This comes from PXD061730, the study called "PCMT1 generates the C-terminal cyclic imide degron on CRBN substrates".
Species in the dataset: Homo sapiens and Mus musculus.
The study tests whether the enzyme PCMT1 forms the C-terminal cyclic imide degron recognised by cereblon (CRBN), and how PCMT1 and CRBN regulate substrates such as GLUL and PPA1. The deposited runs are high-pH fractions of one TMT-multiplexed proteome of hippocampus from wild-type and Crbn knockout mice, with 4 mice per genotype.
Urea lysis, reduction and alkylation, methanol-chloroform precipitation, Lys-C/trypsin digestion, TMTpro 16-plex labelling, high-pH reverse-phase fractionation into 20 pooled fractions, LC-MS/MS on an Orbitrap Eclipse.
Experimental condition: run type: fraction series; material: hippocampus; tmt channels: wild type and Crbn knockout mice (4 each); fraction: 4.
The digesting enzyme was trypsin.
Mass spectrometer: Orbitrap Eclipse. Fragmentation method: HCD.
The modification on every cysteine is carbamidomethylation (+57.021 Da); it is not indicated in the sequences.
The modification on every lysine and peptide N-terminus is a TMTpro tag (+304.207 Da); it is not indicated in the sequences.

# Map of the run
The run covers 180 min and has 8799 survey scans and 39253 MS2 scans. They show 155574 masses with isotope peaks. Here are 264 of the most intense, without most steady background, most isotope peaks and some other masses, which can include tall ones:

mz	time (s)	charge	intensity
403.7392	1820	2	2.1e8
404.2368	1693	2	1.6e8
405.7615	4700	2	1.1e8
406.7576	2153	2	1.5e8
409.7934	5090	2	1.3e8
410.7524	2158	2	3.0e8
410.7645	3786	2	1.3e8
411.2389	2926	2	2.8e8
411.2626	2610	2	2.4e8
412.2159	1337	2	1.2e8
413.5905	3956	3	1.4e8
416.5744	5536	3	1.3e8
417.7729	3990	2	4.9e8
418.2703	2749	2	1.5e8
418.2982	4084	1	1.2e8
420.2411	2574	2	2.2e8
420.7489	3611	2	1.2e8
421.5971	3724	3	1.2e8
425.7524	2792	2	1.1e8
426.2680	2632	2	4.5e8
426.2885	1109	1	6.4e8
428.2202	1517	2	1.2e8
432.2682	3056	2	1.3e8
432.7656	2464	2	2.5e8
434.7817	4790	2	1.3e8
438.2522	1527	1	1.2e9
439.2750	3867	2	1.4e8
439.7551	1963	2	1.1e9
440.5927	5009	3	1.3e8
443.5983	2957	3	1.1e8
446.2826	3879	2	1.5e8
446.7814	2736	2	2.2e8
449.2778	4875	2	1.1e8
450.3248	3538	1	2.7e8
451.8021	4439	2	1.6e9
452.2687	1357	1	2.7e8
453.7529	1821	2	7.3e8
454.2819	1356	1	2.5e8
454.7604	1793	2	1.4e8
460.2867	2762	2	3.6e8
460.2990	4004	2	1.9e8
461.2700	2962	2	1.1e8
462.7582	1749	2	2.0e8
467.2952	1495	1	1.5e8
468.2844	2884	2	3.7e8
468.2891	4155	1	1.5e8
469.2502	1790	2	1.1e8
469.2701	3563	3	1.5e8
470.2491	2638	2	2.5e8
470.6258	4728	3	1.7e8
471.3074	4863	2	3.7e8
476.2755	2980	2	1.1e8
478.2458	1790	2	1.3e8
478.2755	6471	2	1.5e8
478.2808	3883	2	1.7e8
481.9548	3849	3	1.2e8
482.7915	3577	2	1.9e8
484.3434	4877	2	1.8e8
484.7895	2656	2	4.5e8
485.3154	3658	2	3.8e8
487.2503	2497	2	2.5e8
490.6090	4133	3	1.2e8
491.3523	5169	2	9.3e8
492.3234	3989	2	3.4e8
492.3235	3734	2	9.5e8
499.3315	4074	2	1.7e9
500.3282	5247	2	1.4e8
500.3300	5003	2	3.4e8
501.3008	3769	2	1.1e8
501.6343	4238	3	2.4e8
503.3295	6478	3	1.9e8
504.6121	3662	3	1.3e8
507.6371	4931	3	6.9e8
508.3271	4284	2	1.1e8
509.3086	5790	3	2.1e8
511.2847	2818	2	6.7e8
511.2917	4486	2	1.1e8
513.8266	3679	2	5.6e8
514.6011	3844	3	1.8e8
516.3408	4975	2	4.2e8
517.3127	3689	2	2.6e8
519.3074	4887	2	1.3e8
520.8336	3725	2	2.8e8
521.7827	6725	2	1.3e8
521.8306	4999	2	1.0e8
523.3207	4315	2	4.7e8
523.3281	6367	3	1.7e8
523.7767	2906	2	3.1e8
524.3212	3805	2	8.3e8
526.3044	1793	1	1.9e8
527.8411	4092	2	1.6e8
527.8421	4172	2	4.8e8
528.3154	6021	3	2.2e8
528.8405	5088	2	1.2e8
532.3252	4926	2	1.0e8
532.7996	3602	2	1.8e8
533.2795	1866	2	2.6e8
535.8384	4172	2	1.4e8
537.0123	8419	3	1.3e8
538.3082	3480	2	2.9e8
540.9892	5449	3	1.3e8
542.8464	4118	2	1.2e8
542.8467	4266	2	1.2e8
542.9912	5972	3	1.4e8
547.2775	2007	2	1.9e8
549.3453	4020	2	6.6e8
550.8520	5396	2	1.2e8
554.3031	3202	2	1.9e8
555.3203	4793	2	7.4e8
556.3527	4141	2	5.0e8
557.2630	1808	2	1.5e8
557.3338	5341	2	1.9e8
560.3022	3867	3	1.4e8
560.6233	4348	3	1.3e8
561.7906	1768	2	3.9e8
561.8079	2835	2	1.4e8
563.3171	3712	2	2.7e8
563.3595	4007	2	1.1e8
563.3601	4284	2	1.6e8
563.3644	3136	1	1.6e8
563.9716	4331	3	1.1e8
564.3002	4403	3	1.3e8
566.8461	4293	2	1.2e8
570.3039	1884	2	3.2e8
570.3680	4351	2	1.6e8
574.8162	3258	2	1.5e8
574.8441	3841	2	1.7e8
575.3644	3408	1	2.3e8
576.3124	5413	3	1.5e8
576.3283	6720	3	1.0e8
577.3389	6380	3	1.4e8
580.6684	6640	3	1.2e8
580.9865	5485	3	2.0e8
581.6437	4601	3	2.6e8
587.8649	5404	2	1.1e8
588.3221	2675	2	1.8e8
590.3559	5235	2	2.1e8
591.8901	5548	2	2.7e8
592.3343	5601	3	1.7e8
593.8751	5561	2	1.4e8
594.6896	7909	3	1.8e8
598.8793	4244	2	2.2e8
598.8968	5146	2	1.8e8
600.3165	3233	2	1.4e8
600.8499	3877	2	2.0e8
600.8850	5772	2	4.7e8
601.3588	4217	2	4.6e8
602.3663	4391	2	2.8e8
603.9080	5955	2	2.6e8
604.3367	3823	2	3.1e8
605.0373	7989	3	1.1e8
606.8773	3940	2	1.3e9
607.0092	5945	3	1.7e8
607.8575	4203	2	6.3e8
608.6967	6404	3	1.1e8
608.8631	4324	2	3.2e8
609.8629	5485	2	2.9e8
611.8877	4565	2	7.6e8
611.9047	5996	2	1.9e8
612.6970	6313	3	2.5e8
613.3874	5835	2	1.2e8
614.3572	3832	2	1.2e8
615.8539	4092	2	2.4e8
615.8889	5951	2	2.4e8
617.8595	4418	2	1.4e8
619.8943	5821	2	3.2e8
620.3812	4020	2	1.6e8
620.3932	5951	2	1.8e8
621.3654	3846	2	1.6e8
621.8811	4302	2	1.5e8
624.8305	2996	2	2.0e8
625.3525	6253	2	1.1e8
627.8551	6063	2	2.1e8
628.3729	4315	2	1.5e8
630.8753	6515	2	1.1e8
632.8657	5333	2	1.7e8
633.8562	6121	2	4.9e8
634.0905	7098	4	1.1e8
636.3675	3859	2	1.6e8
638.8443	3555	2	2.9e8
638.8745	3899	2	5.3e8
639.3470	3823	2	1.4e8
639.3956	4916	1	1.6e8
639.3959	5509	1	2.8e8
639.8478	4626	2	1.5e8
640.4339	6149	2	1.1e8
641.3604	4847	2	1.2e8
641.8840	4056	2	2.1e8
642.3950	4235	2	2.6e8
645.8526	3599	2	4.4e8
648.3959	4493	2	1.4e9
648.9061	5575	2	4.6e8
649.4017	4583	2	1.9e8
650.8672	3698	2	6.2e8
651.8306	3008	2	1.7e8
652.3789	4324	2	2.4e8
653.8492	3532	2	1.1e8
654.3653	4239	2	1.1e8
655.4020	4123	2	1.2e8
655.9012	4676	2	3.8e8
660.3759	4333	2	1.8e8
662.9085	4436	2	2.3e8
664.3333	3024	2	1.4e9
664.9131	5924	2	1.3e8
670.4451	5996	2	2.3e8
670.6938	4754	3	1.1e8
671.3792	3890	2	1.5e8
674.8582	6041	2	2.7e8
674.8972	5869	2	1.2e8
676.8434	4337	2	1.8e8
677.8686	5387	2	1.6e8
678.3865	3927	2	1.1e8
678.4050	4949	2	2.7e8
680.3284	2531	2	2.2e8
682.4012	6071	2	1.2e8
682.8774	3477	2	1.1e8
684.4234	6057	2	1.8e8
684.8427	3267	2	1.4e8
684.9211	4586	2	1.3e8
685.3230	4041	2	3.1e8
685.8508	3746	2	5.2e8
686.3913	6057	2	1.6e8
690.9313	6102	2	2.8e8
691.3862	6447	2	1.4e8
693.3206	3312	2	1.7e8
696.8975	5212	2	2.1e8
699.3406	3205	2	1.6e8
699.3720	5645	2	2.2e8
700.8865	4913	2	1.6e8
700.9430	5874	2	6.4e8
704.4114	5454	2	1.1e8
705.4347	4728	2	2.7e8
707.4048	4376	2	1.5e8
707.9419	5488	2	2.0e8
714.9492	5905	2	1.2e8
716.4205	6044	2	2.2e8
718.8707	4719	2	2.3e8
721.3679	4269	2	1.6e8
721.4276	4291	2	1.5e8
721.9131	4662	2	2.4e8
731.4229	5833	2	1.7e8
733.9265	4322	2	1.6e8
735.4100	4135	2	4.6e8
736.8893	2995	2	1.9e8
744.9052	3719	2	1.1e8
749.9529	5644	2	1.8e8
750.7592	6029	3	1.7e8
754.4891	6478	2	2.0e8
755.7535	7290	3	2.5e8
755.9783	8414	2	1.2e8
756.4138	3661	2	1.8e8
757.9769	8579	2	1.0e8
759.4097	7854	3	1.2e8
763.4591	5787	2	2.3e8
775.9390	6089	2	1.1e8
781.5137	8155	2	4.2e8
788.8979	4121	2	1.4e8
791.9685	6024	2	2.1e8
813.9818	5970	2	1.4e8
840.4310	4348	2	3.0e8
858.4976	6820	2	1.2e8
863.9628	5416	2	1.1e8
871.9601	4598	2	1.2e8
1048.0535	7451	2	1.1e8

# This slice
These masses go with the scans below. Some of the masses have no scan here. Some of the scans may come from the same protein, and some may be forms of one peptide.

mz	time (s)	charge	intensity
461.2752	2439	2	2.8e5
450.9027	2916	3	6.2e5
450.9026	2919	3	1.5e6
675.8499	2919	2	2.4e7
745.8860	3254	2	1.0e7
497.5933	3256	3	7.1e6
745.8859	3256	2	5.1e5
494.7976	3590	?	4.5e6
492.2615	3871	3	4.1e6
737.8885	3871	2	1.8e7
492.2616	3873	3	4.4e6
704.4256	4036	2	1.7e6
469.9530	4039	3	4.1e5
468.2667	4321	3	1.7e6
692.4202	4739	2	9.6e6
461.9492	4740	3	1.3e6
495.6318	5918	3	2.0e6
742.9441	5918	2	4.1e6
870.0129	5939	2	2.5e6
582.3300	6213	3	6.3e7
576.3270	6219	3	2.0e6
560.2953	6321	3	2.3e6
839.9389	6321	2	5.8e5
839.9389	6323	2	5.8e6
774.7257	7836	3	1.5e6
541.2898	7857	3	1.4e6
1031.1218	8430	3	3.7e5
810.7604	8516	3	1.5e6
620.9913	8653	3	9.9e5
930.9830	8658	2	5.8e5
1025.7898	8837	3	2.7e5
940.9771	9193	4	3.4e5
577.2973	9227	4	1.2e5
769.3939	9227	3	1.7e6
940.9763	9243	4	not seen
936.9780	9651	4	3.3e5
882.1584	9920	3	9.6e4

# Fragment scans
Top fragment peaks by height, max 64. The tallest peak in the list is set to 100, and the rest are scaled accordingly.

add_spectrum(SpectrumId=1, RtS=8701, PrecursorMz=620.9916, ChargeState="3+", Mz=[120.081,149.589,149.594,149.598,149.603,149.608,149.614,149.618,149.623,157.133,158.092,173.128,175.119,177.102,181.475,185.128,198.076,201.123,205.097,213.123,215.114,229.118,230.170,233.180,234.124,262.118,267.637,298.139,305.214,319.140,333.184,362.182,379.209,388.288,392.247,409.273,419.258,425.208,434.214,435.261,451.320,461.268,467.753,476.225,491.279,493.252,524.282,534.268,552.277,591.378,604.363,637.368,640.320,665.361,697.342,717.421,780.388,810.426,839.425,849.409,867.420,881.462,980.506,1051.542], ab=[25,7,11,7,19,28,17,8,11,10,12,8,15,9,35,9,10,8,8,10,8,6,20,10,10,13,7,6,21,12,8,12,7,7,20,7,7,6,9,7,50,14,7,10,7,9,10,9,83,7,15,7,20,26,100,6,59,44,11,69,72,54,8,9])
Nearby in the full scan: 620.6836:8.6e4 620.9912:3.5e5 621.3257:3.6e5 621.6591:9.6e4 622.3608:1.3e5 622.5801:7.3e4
Annotation: 175.119: y1 +R, 379.209: y3 +FG, 493.252: y4 +N, 640.320: y5 +F, 697.342: y6 +G, 810.426: y7 +L, 881.462: y8 +A, 392.247: b1 +S, 552.277: b2 +C, 665.361: b3 +L, 780.388: b4 +D, 867.420: b5 +S, 980.506: b6 +I, 1051.542: b7 +A, 158.092: y1-NH3, 215.114: y2-NH3, 362.182: y3-NH3, 476.225: y4-NH3, 534.268: b2-H2O, 849.409: b5-H2O, 524.282: a2, 637.368: a3, 839.425: a5, 157.133: int. IA-CO, 173.128: int. SI-CO, 177.102: int. GF-CO, 185.128: int. IA, 201.123: int. SI, 205.097: int. GF, 229.118: int. LD, 234.124: int. FN-CO, 262.118: int. FN, 319.140: int. GFN, 120.081: imm(F), 305.214: tag ion
Proposed sequence: SCLDSIALGFNFGR - secure, 99%
From: Microtubule-associated protein 2 (Map2, P20357)

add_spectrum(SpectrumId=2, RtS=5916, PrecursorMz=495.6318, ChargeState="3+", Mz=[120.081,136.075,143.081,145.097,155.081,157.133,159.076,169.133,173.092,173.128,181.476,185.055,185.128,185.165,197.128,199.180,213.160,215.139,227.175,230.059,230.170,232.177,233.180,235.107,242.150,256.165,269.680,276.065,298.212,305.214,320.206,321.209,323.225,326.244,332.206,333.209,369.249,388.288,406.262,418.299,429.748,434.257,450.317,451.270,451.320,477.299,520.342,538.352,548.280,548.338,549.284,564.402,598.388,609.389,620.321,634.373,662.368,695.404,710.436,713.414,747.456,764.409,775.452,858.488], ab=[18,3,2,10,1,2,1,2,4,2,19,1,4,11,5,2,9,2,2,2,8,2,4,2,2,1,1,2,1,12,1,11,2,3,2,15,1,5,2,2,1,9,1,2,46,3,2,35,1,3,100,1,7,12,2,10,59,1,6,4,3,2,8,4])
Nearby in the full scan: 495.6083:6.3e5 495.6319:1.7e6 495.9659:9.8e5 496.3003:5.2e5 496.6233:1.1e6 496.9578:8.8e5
Annotation: 451.320: y1 +K, 538.352: y2 +S, 269.680: y2^2+, 609.389: y3 +A, 710.436: y4 +T, 434.257: b1 +E, 549.284: b2 +D, 662.368: b3 +L, 775.452: b4 +L, 520.342: y2-H2O, 858.488: b5-H2O, 406.262: a1, 634.373: a3, 747.456: a4, 145.097: int. TA-CO, 155.081: int. TA-H2O, 159.076: int. AS, 173.092: int. TA, 197.128: int. LT-H2O, 199.180: int. LL-CO, 215.139: int. LT, 227.175: int. LL, 305.214: tag ion
Proposed sequence: EDLLTASK - secure, 99%
From: Microtubule-associated protein 2 (Map2, P20357)

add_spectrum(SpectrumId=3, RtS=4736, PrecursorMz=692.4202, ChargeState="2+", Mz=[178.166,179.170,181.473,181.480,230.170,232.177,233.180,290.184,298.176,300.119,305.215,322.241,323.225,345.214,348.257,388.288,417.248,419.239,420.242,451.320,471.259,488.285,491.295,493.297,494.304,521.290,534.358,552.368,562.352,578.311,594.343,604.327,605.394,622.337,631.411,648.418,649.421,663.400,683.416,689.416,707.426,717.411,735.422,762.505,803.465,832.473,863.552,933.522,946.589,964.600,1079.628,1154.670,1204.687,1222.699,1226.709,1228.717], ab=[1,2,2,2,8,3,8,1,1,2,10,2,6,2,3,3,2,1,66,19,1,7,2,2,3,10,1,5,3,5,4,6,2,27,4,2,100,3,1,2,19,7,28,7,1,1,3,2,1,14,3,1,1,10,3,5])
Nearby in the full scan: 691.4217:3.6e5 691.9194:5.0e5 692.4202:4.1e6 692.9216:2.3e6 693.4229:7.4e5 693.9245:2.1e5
Annotation: 451.320: y1 +K, 552.368: y2 +T, 649.421: y3 +P, 762.505: y4 +I, 863.552: y5 +T, 964.600: y6 +T, 420.242: b1 +N(+0.98), 521.290: b2 +T, 622.337: b3 +T, 735.422: b4 +I, 832.473: b5 +P, 933.522: b6 +T, 534.358: y2-H2O, 631.411: y3-H2O, 946.589: y6-H2O, 604.327: b3-H2O, 717.411: b4-H2O, 493.297: a2, 594.343: a3, 707.426: a4, 683.416: p-H2O^2+, 305.215: tag ion
Proposed sequence: N(+0.98)TTIPTK - secure, 99%
From: Heat shock cognate 71 kDa protein (Hspa8, P63017) (or a close relative)

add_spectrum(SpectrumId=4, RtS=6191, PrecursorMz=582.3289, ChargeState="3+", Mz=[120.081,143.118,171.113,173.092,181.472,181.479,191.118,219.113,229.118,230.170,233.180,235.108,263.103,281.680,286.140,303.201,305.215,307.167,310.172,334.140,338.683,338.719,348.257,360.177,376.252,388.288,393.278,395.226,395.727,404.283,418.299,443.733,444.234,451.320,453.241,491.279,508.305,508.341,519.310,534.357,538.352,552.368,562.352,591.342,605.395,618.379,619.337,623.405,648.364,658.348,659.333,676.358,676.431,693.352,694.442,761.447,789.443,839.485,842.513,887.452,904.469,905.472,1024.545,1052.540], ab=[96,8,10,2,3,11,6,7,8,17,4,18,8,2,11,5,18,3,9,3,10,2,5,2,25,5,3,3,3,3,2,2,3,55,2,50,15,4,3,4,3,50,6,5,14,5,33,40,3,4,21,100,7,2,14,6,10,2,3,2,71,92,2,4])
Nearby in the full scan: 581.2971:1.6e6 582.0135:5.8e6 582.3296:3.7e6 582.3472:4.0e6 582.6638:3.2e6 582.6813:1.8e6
Annotation: 451.320: y1 +K, 552.368: y2 +T, 623.405: y3 +A, 694.442: y4 +A, 376.252: b1 +A, 491.279: b2 +D, 619.337: b3 +Q, 676.358: b4 +G, 789.443: b5 +L, 904.469: b6 +D, 534.357: y2-H2O, 605.395: y3-H2O, 303.201: y3-H2O^2+, 676.431: y4-H2O, 338.719: y4-H2O^2+, 658.348: b4-H2O, 659.333: b4-NH3, 348.257: a1, 591.342: a3, 648.364: a4, 761.447: a5, 143.118: int. GL-CO, 171.113: int. GL, 173.092: int. AT, 191.118: int. FA-CO, 219.113: int. FA, 229.118: int. LD, 235.108: int. DF-CO, 263.103: int. DF, 286.140: int. GLD, 334.140: int. DFA, 120.081: imm(F), 305.215: tag ion
Proposed sequence: ADQGLDFAATK - secure, 99%
From: Microtubule-associated protein 2 (Map2, P20357)

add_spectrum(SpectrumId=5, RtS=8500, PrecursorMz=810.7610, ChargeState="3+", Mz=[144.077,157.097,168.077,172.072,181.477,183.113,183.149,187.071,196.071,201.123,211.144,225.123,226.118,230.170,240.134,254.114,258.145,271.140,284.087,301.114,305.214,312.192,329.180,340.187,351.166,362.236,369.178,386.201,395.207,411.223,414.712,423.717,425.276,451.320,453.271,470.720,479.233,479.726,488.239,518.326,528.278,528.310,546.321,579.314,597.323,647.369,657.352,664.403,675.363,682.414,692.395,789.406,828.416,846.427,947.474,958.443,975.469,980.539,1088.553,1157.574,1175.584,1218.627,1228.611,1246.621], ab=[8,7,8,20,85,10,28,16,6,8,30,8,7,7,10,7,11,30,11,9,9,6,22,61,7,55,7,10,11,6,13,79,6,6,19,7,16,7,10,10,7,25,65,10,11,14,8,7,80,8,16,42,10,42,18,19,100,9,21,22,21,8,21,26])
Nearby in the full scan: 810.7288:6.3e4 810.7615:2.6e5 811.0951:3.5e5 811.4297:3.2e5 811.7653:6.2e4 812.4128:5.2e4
Annotation: 362.236: b1 +G, 546.321: b3 +PS, 675.363: b4 +E, 789.406: b5 +N, 846.427: b6 +G, 975.469: b7 +E, 1088.553: b8 +L, 1175.584: b9 +S, 1246.621: b10 +A, 528.310: b3-H2O, 657.352: b4-H2O, 828.416: b6-H2O, 958.443: b7-NH3, 1157.574: b9-H2O, 1228.611: b10-H2O, 518.326: a3, 647.369: a4, 947.474: a7, 1218.627: a10, 144.077: int. NG-CO, 157.097: int. GV, 172.072: int. NG, 183.113: int. LS-H2O, 183.149: int. PL-CO, 187.071: int. GE, 201.123: int. LS, 211.144: int. PL, 240.134: int. LGS-H2O, 258.145: int. LGS, 271.140: int. VNG, 301.114: int. ENG, 340.187: int. PLE, 411.223: int. APLE, 453.271: int. PLEL, 597.323: int. PLELGS, 305.214: tag ion
Proposed sequence: GPSENGELSAPLELGSLVNGVS - probable, 85%; anything else - outside chance, 15%
From: FMR1 autosomal homolog 2 (Fxr2, A0A991EKZ2)

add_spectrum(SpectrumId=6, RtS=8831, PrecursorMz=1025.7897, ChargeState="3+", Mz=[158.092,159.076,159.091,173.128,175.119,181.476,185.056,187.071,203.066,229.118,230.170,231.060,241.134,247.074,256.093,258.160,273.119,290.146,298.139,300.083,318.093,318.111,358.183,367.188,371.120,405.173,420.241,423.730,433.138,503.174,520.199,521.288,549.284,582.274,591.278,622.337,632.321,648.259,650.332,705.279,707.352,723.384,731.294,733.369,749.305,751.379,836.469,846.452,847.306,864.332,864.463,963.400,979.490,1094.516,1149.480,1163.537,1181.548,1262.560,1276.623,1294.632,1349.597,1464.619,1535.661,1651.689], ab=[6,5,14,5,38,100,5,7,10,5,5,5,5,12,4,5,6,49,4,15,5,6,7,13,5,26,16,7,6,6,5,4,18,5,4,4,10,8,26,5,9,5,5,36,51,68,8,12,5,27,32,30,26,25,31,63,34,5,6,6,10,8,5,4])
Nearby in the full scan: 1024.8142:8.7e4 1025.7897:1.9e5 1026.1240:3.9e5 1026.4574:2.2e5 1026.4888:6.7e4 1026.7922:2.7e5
Annotation: 175.119: y1 +R, 290.146: y2 +D, 405.173: y3 +D, 520.199: y4 +D, 648.259: y5 +Q, 749.305: y6 +T, 864.332: y7 +D, 963.400: y8 +V, 1149.480: y9 +W, 1262.560: y10 +L, 1349.597: y11 +S, 1464.619: y12 +D, 1535.661: y13 +A, 420.241: b1 +D, 549.284: b2 +E, 650.332: b3 +T, 751.379: b4 +T, 864.463: b5 +I, 979.490: b6 +D, 1094.516: b7 +D, 1181.548: b8 +S, 1294.632: b9 +I, 158.092: y1-NH3, 273.119: y2-NH3, 503.174: y4-NH3, 731.294: y6-H2O, 847.306: y7-NH3, 632.321: b3-H2O, 733.369: b4-H2O, 846.452: b5-H2O, 1163.537: b8-H2O, 1276.623: b9-H2O, 521.288: a2, 622.337: a3, 723.384: a4, 836.469: a5, 159.076: int. DA-CO, 185.056: int. DS-H2O, 187.071: int. DA, 203.066: int. DS, 229.118: int. ID, 231.060: int. DD, 247.074: int. MD, 300.083: int. DDS-H2O, 318.093: int. DDS, 318.111: int. MDA, 433.138: int. MDAD, 159.091: imm(W)
Proposed sequence: DETTIDDSIMDADSLWVDTQDDDR - secure, 99%
From: Microtubule-associated protein 2 (Map2, P20357)

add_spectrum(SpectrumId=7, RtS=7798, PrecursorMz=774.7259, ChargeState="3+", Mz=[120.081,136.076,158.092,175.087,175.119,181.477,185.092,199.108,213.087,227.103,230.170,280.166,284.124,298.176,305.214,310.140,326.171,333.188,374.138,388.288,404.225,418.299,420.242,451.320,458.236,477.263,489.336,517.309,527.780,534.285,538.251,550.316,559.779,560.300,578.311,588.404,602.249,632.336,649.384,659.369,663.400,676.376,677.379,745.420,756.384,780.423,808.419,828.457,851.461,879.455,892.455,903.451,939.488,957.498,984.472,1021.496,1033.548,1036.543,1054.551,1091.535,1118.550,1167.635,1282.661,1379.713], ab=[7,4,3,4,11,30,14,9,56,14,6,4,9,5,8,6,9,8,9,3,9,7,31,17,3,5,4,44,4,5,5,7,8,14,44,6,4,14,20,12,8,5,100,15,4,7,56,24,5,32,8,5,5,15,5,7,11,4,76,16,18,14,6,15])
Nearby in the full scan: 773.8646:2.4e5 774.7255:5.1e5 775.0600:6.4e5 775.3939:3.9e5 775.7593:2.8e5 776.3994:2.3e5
Annotation: 175.119: y1 +R, 333.188: y3 +GT, 404.225: y4 +A, 517.309: y5 +L, 632.336: y6 +D, 745.420: y7 +L, 892.455: y8 +M(+15.99), 1021.496: y9 +E, 1118.550: y10 +P, 559.779: y10^2+, 420.242: b1 +N(+0.98), 477.263: b2 +G, 578.311: b3 +T, 677.379: b4 +V, 808.419: b5 +M, 879.455: b6 +A, 1091.535: b8 +PD, 158.092: y1-NH3, 828.457: y8-CH4SO, 957.498: y9-CH4SO, 1054.551: y10-CH4SO, 527.780: y10-CH4SO^2+, 1167.635: y11-CH4SO, 1282.661: y12-CH4SO, 1379.713: y13-CH4SO, 560.300: b3-H2O, 659.369: b4-H2O, 550.316: a3, 649.384: a4, 780.423: a5, 851.461: a6, 185.092: int. PD-CO, 199.108: int. PE-CO, 213.087: int. PD, 227.103: int. PE, 284.124: int. APD, 326.171: int. PDL, 374.138: int. PEM(+15.99), 602.249: int. PEM(+15.99)LD, 305.214: tag ion
Proposed sequence: N(+0.98)GTVMAPDLPEM(+15.99)LDLAGTR - secure, 99%
From: Microtubule-associated protein 2 (Map2, P20357)

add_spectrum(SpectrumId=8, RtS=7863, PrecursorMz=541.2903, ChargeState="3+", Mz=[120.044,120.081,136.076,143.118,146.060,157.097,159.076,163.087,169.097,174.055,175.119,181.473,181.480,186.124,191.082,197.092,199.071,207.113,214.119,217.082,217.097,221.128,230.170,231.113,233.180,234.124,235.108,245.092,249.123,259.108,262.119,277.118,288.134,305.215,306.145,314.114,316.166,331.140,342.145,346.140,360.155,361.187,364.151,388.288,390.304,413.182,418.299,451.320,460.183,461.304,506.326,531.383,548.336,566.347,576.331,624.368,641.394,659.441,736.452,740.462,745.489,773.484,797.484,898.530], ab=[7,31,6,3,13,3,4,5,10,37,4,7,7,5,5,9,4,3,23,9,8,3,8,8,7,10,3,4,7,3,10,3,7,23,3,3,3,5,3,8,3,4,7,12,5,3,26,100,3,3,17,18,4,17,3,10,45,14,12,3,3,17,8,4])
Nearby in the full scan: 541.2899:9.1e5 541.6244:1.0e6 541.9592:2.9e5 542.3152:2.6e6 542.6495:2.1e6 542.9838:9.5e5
Annotation: -
Proposed sequence: unknown

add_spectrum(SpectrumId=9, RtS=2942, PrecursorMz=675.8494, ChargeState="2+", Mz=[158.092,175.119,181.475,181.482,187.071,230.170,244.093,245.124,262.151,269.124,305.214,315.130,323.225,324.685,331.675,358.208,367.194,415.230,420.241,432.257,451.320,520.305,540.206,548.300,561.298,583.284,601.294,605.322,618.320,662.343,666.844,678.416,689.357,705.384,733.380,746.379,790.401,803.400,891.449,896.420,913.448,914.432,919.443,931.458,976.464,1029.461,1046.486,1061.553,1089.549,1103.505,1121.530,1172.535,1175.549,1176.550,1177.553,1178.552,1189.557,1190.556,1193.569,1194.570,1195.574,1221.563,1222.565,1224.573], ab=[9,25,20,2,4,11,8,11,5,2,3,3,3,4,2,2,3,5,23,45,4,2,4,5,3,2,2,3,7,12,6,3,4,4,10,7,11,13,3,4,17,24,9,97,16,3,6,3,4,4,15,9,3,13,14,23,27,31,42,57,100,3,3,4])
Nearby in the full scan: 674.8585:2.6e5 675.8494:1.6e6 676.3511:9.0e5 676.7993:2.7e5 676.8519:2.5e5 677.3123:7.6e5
Annotation: 175.119: y1 +R, 262.151: y2 +S, 432.257: y4 +GL, 561.298: y5 +E, 618.320: y6 +G, 689.357: y7 +A, 746.379: y8 +G, 803.400: y9 +G, 931.458: y10 +Q, 420.241: b1 +D, 548.300: b2 +Q, 605.322: b3 +G, 662.343: b4 +G, 733.380: b5 +A, 790.401: b6 +G, 919.443: b7 +E, 976.464: b8 +G, 1089.549: b9 +L, 158.092: y1-NH3, 245.124: y2-NH3, 358.208: y3-NH3, 415.230: y4-NH3, 601.294: y6-NH3, 913.448: y10-H2O, 914.432: y10-NH3, 520.305: a2, 705.384: a5, 891.449: a7, 1061.553: a9, 666.844: p-H2O^2+, 187.071: int. GE, 244.093: int. GEG, 315.130: int. GAGE, 305.214: tag ion
Proposed sequence: DQGGAGEGLSR - secure, 99%
From: Microtubule-associated protein 2 (Map2, P20357)

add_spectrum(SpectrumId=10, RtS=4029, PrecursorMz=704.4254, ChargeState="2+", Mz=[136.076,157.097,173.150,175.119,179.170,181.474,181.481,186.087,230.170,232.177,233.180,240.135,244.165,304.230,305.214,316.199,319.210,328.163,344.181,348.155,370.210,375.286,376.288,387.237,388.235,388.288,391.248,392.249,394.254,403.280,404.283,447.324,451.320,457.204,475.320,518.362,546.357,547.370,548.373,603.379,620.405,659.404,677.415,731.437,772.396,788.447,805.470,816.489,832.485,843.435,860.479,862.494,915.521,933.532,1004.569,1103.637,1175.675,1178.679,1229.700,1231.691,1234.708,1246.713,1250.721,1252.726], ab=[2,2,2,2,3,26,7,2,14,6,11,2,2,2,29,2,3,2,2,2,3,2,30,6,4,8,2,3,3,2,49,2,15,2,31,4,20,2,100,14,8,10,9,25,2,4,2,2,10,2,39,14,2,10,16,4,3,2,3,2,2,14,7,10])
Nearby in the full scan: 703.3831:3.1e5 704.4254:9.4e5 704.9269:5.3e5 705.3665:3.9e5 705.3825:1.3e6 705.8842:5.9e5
Annotation: 451.320: y1 +K, 548.373: y2 +P, 677.415: y3 +E, 805.470: y4 +Q, 862.494: y5 +G, 933.532: y6 +A, 1004.569: y7 +A, 404.283: b1 +V, 475.320: b2 +A, 546.357: b3 +A, 603.379: b4 +G, 731.437: b5 +Q, 860.479: b6 +E, 659.404: y3-H2O, 788.447: y4-NH3, 915.521: y6-H2O, 376.288: a1, 447.324: a2, 518.362: a3, 832.485: a6, 186.087: int. GQ, 328.163: int. AAGQ, 305.214: tag ion
Proposed sequence: VAAGQEPK - secure, 99%
From: Adenosine 5'-monophosphoramidase HINT3 (Hint3, Q9CPS6)

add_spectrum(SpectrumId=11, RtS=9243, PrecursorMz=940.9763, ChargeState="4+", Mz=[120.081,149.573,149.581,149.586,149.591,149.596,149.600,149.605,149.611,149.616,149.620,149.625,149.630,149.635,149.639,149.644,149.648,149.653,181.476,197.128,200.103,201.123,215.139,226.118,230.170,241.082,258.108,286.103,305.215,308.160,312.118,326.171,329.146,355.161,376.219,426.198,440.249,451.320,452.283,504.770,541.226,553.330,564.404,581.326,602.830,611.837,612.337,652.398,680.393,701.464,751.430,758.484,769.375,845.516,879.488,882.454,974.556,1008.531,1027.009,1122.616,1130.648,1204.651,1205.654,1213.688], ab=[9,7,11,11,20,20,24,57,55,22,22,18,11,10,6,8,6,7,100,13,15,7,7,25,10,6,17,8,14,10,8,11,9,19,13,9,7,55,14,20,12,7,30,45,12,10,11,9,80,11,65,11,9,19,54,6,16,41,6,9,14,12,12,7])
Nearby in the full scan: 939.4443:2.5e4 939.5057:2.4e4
Annotation: 451.320: y1 +K, 564.404: y2 +I, 701.464: y3 +H, 758.484: y4 +G, 845.516: y5 +S, 974.556: y6 +E, 1130.648: y8 +GV, 452.283: b1 +F, 581.326: b2 +E, 680.393: b3 +V, 751.430: b4 +A, 879.488: b5 +Q, 1008.531: b6 +E, 1213.688: y9-CH4SO, 1204.651: b8-H2O, 553.330: a2, 652.398: a3, 197.128: int. LT-H2O, 200.103: int. AQ, 201.123: int. LS, 215.139: int. LT, 226.118: int. PQ, 258.108: int. QE, 329.146: int. AQE, 355.161: int. PQE, 426.198: int. EAPQ, 541.226: int. PQEAD, 120.081: imm(F), 305.215: tag ion, 1205.654: b8-H2O 13C
Proposed sequence: FEVAQELTLSSEAPQEADSFM(+15.99)GVESGHIK - probable, 90%
From: Microtubule-associated protein 2 (Map2, P20357)

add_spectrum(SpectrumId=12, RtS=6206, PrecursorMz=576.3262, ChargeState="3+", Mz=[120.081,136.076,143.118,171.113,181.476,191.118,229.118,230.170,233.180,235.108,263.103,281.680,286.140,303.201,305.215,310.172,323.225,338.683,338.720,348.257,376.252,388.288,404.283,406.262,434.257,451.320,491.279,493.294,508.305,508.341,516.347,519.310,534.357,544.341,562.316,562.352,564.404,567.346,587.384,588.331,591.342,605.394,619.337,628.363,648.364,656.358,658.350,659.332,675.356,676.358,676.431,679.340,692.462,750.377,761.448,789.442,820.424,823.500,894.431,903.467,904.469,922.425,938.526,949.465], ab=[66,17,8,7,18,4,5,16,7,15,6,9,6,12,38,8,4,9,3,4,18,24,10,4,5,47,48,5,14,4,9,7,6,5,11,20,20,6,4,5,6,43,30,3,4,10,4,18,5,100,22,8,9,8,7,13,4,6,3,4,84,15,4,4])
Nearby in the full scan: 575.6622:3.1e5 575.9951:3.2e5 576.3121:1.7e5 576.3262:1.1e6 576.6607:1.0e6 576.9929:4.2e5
Relative to scan 4, this peptide measures about 18.01 Da lighter. Recurring here: that scan's b1, b2, b3, b4, b5, b6 and y1. Shifted by that mass: scan 4's y2 to 534.357, y3 to 605.394, y4 to 676.431.
Annotation: 451.320: y1 +K, 534.357: y2 +T(-18.01), 605.394: y3 +A, 303.201: y3^2+, 676.431: y4 +A, 338.720: y4^2+, 823.500: y5 +F, 938.526: y6 +D, 376.252: b1 +A, 491.279: b2 +D, 619.337: b3 +Q, 676.358: b4 +G, 789.442: b5 +L, 904.469: b6 +D, 516.347: y2-H2O, 587.384: y3-H2O, 658.350: b4-H2O, 659.332: b4-NH3, 348.257: a1, 591.342: a3, 648.364: a4, 761.448: a5, 143.118: int. GL-CO, 171.113: int. GL, 229.118: int. LD, 235.108: int. DF-CO, 263.103: int. DF, 286.140: int. GLD, 120.081: imm(F), 305.215: tag ion
Proposed sequence: ADQGLDFAAT(-18.01)K - probable, 90%
From: Microtubule-associated protein 2 (Map2, P20357)

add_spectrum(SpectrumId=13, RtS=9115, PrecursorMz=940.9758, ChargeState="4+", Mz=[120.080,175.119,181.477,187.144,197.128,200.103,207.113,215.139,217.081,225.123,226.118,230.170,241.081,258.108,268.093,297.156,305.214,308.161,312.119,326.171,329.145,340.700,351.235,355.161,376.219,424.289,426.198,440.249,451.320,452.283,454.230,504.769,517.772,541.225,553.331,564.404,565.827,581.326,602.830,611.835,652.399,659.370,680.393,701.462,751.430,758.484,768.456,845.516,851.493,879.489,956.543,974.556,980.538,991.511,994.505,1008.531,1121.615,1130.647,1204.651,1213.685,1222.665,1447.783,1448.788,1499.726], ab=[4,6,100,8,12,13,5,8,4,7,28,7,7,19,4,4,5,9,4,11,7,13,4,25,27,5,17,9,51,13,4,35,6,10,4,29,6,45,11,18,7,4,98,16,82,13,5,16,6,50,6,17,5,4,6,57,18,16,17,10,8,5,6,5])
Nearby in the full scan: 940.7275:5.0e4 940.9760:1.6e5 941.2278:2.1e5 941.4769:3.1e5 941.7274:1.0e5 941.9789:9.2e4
The same precursor as scan 11, but 2 min earlier. Shared peaks include scan 11's b6, y1, y2, y3, y4, y5, y6 and y8.
Annotation: 451.320: y1 +K, 564.404: y2 +I, 701.462: y3 +H, 351.235: y3^2+, 758.484: y4 +G, 845.516: y5 +S, 974.556: y6 +E, 1130.647: y8 +GV, 565.827: y8^2+, 452.283: b1 +F, 581.326: b2 +E, 680.393: b3 +V, 751.430: b4 +A, 879.489: b5 +Q, 1008.531: b6 +E, 1121.615: b7 +L, 1222.665: b8 +T, 956.543: y6-H2O, 1213.685: y9-CH4SO, 1447.783: y11-CH4SO, 991.511: b6-NH3, 1204.651: b8-H2O, 424.289: a1, 553.331: a2, 652.399: a3, 851.493: a5, 980.538: a6, 187.144: int. LT-CO, 197.128: int. LT-H2O, 200.103: int. AQ, 215.139: int. LT, 217.081: int. SE, 226.118: int. PQ, 258.108: int. QE, 297.156: int. APQ, 329.145: int. AQE, 355.161: int. PQE, 426.198: int. EAPQ, 541.225: int. PQEAD, 120.080: imm(F), 305.214: tag ion, 1448.788: y11-CH4SO 13C
Proposed sequence: FEVAQELTLSSEAPQEADSFM(+15.99)GVESGHIK - secure, 99%
From: Microtubule-associated protein 2 (Map2, P20357)

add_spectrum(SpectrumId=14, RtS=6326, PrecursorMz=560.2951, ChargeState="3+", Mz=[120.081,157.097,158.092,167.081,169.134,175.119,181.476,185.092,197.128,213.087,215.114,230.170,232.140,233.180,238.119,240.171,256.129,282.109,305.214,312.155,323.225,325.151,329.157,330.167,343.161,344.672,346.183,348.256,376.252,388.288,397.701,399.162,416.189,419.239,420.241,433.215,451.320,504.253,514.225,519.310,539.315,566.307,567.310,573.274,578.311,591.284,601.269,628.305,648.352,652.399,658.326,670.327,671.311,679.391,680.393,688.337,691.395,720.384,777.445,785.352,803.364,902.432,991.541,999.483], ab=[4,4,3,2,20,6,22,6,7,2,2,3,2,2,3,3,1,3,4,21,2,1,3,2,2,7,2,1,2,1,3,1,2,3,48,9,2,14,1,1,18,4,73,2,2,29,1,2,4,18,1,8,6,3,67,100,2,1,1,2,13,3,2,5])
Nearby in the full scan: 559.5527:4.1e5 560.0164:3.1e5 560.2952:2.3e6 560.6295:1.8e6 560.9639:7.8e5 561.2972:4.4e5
Annotation: 175.119: y1 +R, 232.140: y2 +G, 346.183: y3 +N, 433.215: y4 +S, 504.253: y5 +A, 591.284: y6 +S, 688.337: y7 +P, 344.672: y7^2+, 803.364: y8 +D, 902.432: y9 +V, 999.483: y10 +P, 420.241: b1 +D, 567.310: b2 +F, 680.393: b3 +L, 777.445: b4 +P, 991.541: b6 +VD, 158.092: y1-NH3, 215.114: y2-NH3, 329.157: y3-NH3, 416.189: y4-NH3, 573.274: y6-H2O, 670.327: y7-H2O, 671.311: y7-NH3, 785.352: y8-H2O, 539.315: a2, 652.399: a3, 157.097: int. PS-CO, 167.081: int. PS-H2O, 169.134: int. PV-CO, 185.092: int. PS, 197.128: int. PV, 213.087: int. DP, 238.119: int. PSA-H2O, 256.129: int. PSA, 312.155: int. PVD, 343.161: int. PSAS, 514.225: int. PSASNG, 120.081: imm(F), 305.214: tag ion
Proposed sequence: DFLPVDPSASNGR - secure, 99%
From: Receptor-type tyrosine-protein phosphatase S (Ptprs, B0V2N1)

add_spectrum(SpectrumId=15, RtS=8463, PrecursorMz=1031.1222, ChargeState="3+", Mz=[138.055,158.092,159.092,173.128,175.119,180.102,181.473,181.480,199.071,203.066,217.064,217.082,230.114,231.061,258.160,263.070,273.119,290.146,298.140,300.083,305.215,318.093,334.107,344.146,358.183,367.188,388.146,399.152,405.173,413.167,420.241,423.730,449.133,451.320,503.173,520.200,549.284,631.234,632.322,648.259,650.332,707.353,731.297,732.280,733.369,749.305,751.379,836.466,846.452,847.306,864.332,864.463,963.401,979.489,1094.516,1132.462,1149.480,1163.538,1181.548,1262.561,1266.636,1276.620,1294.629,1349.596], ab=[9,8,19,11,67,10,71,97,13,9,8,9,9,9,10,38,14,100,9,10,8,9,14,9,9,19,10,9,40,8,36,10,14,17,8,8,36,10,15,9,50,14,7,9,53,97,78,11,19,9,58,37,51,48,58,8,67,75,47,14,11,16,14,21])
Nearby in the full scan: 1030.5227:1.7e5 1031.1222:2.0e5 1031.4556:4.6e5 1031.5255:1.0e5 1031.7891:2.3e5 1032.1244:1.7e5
Relative to scan 6, this peptide measures about 16.00 Da heavier. The peaks in common include scan 6's y4, y5, y6, y7, y8, y9, y10 and y11.
Annotation: 175.119: y1 +R, 290.146: y2 +D, 405.173: y3 +D, 520.200: y4 +D, 648.259: y5 +Q, 749.305: y6 +T, 864.332: y7 +D, 963.401: y8 +V, 1149.480: y9 +W, 1262.561: y10 +L, 1349.596: y11 +S, 420.241: b1 +D, 549.284: b2 +E, 650.332: b3 +T, 751.379: b4 +T, 864.463: b5 +I, 979.489: b6 +D, 1094.516: b7 +D, 1181.548: b8 +S, 1294.629: b9 +I, 158.092: y1-NH3, 273.119: y2-NH3, 388.146: y3-NH3, 503.173: y4-NH3, 631.234: y5-NH3, 731.297: y6-H2O, 732.280: y6-NH3, 847.306: y7-NH3, 1132.462: y9-NH3, 632.322: b3-H2O, 733.369: b4-H2O, 846.452: b5-H2O, 1163.538: b8-H2O, 1276.620: b9-H2O, 836.466: a5, 1266.636: a9, 199.071: int. DT-H2O, 203.066: int. DS, 217.082: int. DT, 230.114: int. TQ, 231.061: int. DD, 263.070: int. M(+15.99)D, 300.083: int. DDS-H2O, 318.093: int. DDS, 334.107: int. M(+15.99)DA, 344.146: int. IDD, 449.133: int. M(+15.99)DAD, 159.092: imm(W), 305.215: tag ion
Proposed sequence: DETTIDDSIM(+15.99)DADSLWVDTQDDDR - secure, 99%
From: Microtubule-associated protein 2 (Map2, P20357)

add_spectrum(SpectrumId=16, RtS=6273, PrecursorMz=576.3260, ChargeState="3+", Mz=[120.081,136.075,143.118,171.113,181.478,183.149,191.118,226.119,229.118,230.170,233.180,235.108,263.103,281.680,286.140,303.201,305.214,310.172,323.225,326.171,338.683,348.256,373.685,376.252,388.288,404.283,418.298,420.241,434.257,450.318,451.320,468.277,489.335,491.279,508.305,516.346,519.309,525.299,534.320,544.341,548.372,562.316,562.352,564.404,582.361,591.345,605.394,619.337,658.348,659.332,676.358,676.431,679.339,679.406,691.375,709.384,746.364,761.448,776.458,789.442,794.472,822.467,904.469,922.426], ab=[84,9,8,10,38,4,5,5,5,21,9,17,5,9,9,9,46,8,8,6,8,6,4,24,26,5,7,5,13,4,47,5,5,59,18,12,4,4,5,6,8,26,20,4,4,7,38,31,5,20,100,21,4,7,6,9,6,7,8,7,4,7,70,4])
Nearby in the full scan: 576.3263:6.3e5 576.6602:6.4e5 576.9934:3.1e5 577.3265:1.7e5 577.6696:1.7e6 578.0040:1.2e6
Same precursor as scan 12. The peaks in common include scan 12's b3, b4, b5, b6, y1, y3, y3^2+ and y4.
Annotation: 451.320: y1 +K, 605.394: y3 +AT(-18.01), 303.201: y3^2+, 676.431: y4 +A, 376.252: b1 +A, 491.279: b2 +D, 619.337: b3 +Q, 676.358: b4 +G, 789.442: b5 +L, 904.469: b6 +D, 516.346: y2-H2O, 658.348: b4-H2O, 659.332: b4-NH3, 348.256: a1, 591.345: a3, 761.448: a5, 143.118: int. GL-CO, 171.113: int. GL, 226.119: int. AAT(-18.01), 229.118: int. LD, 235.108: int. DF-CO, 263.103: int. DF, 286.140: int. GLD, 120.081: imm(F), 305.214: tag ion
Proposed sequence: ADQGLDFAAT(-18.01)K - probable, 90%
From: Microtubule-associated protein 2 (Map2, P20357)

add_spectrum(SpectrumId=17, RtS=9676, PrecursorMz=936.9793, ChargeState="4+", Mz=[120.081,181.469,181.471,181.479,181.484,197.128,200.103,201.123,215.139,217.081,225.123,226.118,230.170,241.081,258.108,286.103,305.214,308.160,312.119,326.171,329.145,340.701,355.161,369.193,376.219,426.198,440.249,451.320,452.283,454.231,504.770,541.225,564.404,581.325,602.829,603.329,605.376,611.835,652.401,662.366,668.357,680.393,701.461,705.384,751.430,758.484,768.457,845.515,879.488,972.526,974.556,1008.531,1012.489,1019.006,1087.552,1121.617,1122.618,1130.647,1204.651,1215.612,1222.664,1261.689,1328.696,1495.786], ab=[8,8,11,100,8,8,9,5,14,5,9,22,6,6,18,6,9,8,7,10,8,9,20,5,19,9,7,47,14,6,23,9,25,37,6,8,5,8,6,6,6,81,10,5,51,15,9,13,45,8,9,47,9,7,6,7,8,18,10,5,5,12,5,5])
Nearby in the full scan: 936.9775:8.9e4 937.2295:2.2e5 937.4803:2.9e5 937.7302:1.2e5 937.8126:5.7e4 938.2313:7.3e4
Compared with scan 13, the neutral mass is about 15.99 Da lighter. Recurring here: scan 13's b8, y1, y2, y3, y4, y5, y6 and y8.
Annotation: 451.320: y1 +K, 564.404: y2 +I, 701.461: y3 +H, 758.484: y4 +G, 845.515: y5 +S, 974.556: y6 +E, 1130.647: y8 +GV, 1261.689: y9 +M, 1495.786: y11 +SF, 452.283: b1 +F, 581.325: b2 +E, 680.393: b3 +V, 751.430: b4 +A, 879.488: b5 +Q, 1008.531: b6 +E, 1121.617: b7 +L, 1222.664: b8 +T, 1204.651: b8-H2O, 652.401: a3, 197.128: int. LT-H2O, 200.103: int. AQ, 201.123: int. LS, 215.139: int. LT, 217.081: int. SE, 226.118: int. PQ, 258.108: int. QE, 329.145: int. AQE, 355.161: int. PQE, 426.198: int. EAPQ, 541.225: int. PQEAD, 120.081: imm(F), 305.214: tag ion, 1122.618: b7 13C
Proposed sequence: FEVAQELTLSSEAPQEADSFMGVESGHIK - secure, 99%
From: Microtubule-associated protein 2 (Map2, P20357)

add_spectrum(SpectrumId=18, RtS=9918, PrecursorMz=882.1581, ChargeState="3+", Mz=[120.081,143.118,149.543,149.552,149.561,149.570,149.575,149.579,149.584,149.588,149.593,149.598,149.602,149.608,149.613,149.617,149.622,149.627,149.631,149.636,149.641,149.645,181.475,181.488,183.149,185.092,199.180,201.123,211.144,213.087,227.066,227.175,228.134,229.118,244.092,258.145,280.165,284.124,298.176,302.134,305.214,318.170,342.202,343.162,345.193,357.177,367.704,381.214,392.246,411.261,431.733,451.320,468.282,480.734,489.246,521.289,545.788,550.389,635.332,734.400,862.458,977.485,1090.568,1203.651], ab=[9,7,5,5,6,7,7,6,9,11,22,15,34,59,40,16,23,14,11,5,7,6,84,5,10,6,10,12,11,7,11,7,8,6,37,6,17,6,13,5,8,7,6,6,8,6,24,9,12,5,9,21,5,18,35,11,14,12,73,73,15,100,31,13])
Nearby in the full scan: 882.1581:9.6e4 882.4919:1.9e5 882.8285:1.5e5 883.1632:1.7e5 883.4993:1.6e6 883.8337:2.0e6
Annotation: 392.246: b1 +S, 521.289: b2 +E, 635.332: b3 +N, 734.400: b4 +V, 862.458: b5 +Q, 977.485: b6 +D, 1090.568: b7 +L, 1203.651: b8 +L, 302.134: y3-H2O, 258.145: int. SLG, 280.165: int. VTP-H2O, 298.176: int. VTP, 342.202: int. DLL, 343.162: int. ENV, 357.177: int. QDL, 411.261: int. VTPL, 468.282: int. PLSLG, 305.214: tag ion
Proposed sequence: SENVQDLLLLDVTPLSLGIETA - probable, 90%
From: Heat shock cognate 71 kDa protein (Hspa8, P63017) (or a close relative)

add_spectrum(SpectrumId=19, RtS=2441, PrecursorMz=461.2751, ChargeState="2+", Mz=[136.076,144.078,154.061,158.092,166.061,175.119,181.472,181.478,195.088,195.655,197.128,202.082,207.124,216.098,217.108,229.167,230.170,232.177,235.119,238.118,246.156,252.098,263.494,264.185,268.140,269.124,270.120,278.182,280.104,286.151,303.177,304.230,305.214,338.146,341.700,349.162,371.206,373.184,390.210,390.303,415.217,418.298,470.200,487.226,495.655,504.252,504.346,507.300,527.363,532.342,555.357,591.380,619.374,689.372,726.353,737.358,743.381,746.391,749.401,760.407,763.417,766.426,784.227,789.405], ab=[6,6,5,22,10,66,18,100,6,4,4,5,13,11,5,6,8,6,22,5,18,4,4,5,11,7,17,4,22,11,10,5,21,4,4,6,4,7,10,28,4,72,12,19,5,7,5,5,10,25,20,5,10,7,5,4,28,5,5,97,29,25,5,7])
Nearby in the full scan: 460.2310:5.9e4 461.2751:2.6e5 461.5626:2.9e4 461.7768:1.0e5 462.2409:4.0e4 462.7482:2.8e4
Annotation: -
Proposed sequence: none found

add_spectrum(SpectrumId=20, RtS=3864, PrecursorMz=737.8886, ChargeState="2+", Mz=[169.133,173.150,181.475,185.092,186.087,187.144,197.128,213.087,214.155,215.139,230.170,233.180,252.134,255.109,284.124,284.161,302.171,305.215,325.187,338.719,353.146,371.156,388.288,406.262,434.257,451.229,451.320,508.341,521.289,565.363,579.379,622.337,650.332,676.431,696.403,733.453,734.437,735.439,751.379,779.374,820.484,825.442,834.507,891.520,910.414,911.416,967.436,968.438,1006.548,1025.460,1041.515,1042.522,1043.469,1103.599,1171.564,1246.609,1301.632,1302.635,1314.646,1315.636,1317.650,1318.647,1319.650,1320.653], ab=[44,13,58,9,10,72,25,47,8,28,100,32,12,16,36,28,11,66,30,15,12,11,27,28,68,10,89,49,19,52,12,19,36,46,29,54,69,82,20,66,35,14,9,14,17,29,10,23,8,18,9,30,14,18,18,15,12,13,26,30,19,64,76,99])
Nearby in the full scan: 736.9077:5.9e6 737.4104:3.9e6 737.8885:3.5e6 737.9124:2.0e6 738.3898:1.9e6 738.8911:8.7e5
Annotation: 451.320: y1 +K, 508.341: y2 +G, 565.363: y3 +G, 696.403: y4 +M, 825.442: y5 +E, 1041.515: y7 +SE, 434.257: b1 +E, 521.289: b2 +S, 650.332: b3 +E, 779.374: b4 +E, 910.414: b5 +M, 967.436: b6 +G, 406.262: a1, 622.337: a3, 751.379: a4, 305.215: tag ion
Proposed sequence: ESEEMGGK - secure, 99%
From: Microtubule-associated protein 2 (Map2, P20357)

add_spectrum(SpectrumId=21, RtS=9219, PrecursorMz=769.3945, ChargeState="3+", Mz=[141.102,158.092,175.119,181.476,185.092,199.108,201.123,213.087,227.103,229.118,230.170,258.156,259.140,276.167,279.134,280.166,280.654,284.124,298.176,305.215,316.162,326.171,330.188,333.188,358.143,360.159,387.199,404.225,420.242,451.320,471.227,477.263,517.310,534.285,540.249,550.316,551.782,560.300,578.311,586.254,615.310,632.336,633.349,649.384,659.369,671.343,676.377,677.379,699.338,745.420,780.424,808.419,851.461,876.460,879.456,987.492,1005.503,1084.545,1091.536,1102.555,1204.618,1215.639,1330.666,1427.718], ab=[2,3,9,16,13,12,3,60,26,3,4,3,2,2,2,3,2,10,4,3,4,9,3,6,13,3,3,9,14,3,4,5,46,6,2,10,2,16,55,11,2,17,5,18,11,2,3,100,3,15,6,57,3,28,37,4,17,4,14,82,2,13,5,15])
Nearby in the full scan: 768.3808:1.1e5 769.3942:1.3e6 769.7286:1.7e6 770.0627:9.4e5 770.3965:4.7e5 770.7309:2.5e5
Against scan 7, the neutral mass is about 15.99 Da lighter. The peaks in common include that scan's b6, b8, y1, y3, y4, y5, y6 and y7. Moved by the same mass, divided by the ion's charge: scan 7's y8 to 876.460, y9 to 1005.503, y10 to 1102.555, y10^2+ to 551.782.
Annotation: 175.119: y1 +R, 276.167: y2 +T, 333.188: y3 +G, 404.225: y4 +A, 517.310: y5 +L, 632.336: y6 +D, 745.420: y7 +L, 876.460: y8 +M, 1005.503: y9 +E, 1102.555: y10 +P, 551.782: y10^2+, 1215.639: y11 +L, 1330.666: y12 +D, 1427.718: y13 +P, 420.242: b1 +N(+0.98), 477.263: b2 +G, 578.311: b3 +T, 677.379: b4 +V, 808.419: b5 +M, 879.456: b6 +A, 1091.536: b8 +PD, 1204.618: b9 +L, 158.092: y1-NH3, 258.156: y2-H2O, 259.140: y2-NH3, 316.162: y3-NH3, 387.199: y4-NH3, 615.310: y6-NH3, 987.492: y9-H2O, 1084.545: y10-H2O, 560.300: b3-H2O, 659.369: b4-H2O, 550.316: a3, 649.384: a4, 780.424: a5, 851.461: a6, 185.092: int. PD-CO, 199.108: int. PE-CO, 201.123: int. TV, 213.087: int. PD, 227.103: int. PE, 229.118: int. DL, 284.124: int. APD, 326.171: int. PDL, 358.143: int. PEM, 360.159: int. MLD, 471.227: int. LPEM, 586.254: int. PEMLD, 699.338: int. PEMLDL, 305.215: tag ion
Proposed sequence: N(+0.98)GTVMAPDLPEMLDLAGTR - secure, 99%
From: Microtubule-associated protein 2 (Map2, P20357)

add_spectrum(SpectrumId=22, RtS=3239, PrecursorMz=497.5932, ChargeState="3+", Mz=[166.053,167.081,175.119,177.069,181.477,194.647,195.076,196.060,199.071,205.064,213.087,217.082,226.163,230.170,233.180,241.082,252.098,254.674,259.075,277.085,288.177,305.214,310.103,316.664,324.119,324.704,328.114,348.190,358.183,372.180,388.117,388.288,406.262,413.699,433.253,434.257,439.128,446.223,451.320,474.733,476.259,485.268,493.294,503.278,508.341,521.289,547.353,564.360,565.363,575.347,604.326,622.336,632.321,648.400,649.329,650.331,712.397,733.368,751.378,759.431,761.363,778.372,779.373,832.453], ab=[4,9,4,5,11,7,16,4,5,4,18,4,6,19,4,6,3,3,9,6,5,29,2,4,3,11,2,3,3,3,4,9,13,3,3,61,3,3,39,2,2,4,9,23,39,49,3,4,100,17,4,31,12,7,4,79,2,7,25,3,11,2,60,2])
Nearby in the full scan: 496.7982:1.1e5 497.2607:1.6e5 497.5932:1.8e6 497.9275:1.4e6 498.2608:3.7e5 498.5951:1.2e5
Compared with scan 20, the neutral mass is about 16.00 Da heavier. Shared peaks include scan 20's b1, b2, b3, b4, y1, y2 and y3. Shifted by that mass: scan 20's y4 to 712.397.
Annotation: 451.320: y1 +K, 226.163: y1^2+, 508.341: y2 +G, 254.674: y2^2+, 565.363: y3 +G, 712.397: y4 +M(+15.99), 434.257: b1 +E, 521.289: b2 +S, 650.331: b3 +E, 779.373: b4 +E, 547.353: y3-H2O, 648.400: y4-CH4SO, 348.190: y4-NH3^2+, 503.278: b2-H2O, 632.321: b3-H2O, 761.363: b4-H2O, 406.262: a1, 493.294: a2, 622.336: a3, 751.378: a4, 476.259: p-CH4SO^3+, 177.069: int. M(+15.99)G-CO, 199.071: int. SE-H2O, 205.064: int. M(+15.99)G, 217.082: int. SE, 259.075: int. EM(+15.99)-H2O, 277.085: int. EM(+15.99), 305.214: tag ion
Proposed sequence: ESEEM(+15.99)GGK - secure, 99%
From: Microtubule-associated protein 2 (Map2, P20357)

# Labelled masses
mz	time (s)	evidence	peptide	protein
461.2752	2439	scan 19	not assigned	-
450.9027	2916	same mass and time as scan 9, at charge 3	DQGGAGEGLSR	Map2
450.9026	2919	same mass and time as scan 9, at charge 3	DQGGAGEGLSR	Map2
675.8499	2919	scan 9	DQGGAGEGLSR	Map2
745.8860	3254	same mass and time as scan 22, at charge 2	ESEEM(+15.99)GGK	Map2
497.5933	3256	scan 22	ESEEM(+15.99)GGK	Map2
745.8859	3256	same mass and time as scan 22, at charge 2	ESEEM(+15.99)GGK	Map2
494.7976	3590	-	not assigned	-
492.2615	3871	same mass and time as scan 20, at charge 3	ESEEMGGK	Map2
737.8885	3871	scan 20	ESEEMGGK	Map2
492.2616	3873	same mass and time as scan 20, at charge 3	ESEEMGGK	Map2
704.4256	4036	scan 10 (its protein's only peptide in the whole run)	VAAGQEPK	Hint3 (rests on one peptide)
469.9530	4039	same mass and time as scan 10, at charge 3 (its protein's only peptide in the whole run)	VAAGQEPK	Hint3 (rests on one peptide)
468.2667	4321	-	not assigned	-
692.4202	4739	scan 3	N(+0.98)TTIPTK	Hspa8 (or a close relative)
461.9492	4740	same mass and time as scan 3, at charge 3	N(+0.98)TTIPTK	Hspa8 (or a close relative)
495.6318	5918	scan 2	EDLLTASK	Map2
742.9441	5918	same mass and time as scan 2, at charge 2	EDLLTASK	Map2
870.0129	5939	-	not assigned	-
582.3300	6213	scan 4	ADQGLDFAATK	Map2
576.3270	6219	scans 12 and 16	ADQGLDFAAT(-18.01)K	Map2
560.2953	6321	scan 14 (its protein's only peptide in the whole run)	DFLPVDPSASNGR	Ptprs (rests on one peptide)
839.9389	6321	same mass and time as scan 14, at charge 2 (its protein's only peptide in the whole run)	DFLPVDPSASNGR	Ptprs (rests on one peptide)
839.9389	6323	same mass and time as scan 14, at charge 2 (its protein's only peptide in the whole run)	DFLPVDPSASNGR	Ptprs (rests on one peptide)
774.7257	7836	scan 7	N(+0.98)GTVMAPDLPEM(+15.99)LDLAGTR	Map2
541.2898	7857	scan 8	not assigned	-
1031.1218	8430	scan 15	DETTIDDSIM(+15.99)DADSLWVDTQDDDR	Map2
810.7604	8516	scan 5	GPSENGELSAPLELGSLVNGVS	Fxr2
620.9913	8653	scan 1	SCLDSIALGFNFGR	Map2
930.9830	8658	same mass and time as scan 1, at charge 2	SCLDSIALGFNFGR	Map2
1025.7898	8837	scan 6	DETTIDDSIMDADSLWVDTQDDDR	Map2
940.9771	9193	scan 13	FEVAQELTLSSEAPQEADSFM(+15.99)GVESGHIK	Map2
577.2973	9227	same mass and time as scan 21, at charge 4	N(+0.98)GTVMAPDLPEMLDLAGTR	Map2
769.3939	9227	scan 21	N(+0.98)GTVMAPDLPEMLDLAGTR	Map2
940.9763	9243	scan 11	FEVAQELTLSSEAPQEADSFM(+15.99)GVESGHIK	Map2
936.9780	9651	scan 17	FEVAQELTLSSEAPQEADSFMGVESGHIK	Map2
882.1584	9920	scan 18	SENVQDLLLLDVTPLSLGIETA	Hspa8 (or a close relative)

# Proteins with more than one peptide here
- Scans 1, 2, 4, 6, 7, 9, 11, 12, 13, 15, 16, 17, 20, 21 and 22: 8 peptides of Microtubule-associated protein 2 (Map2, P20357). These scans cover residues 33-43, 151-158, 708-721, 800-818, 981-988, 1036-1046, 1078-1106 and 1379-1402 of its 1828 residues.
- Scans 3 and 18: 2 peptides of Heat shock cognate 71 kDa protein (Hspa8, P63017). These scans cover residues 385-406 and 417-423 of its 646 residues. Each could also come from a close relative.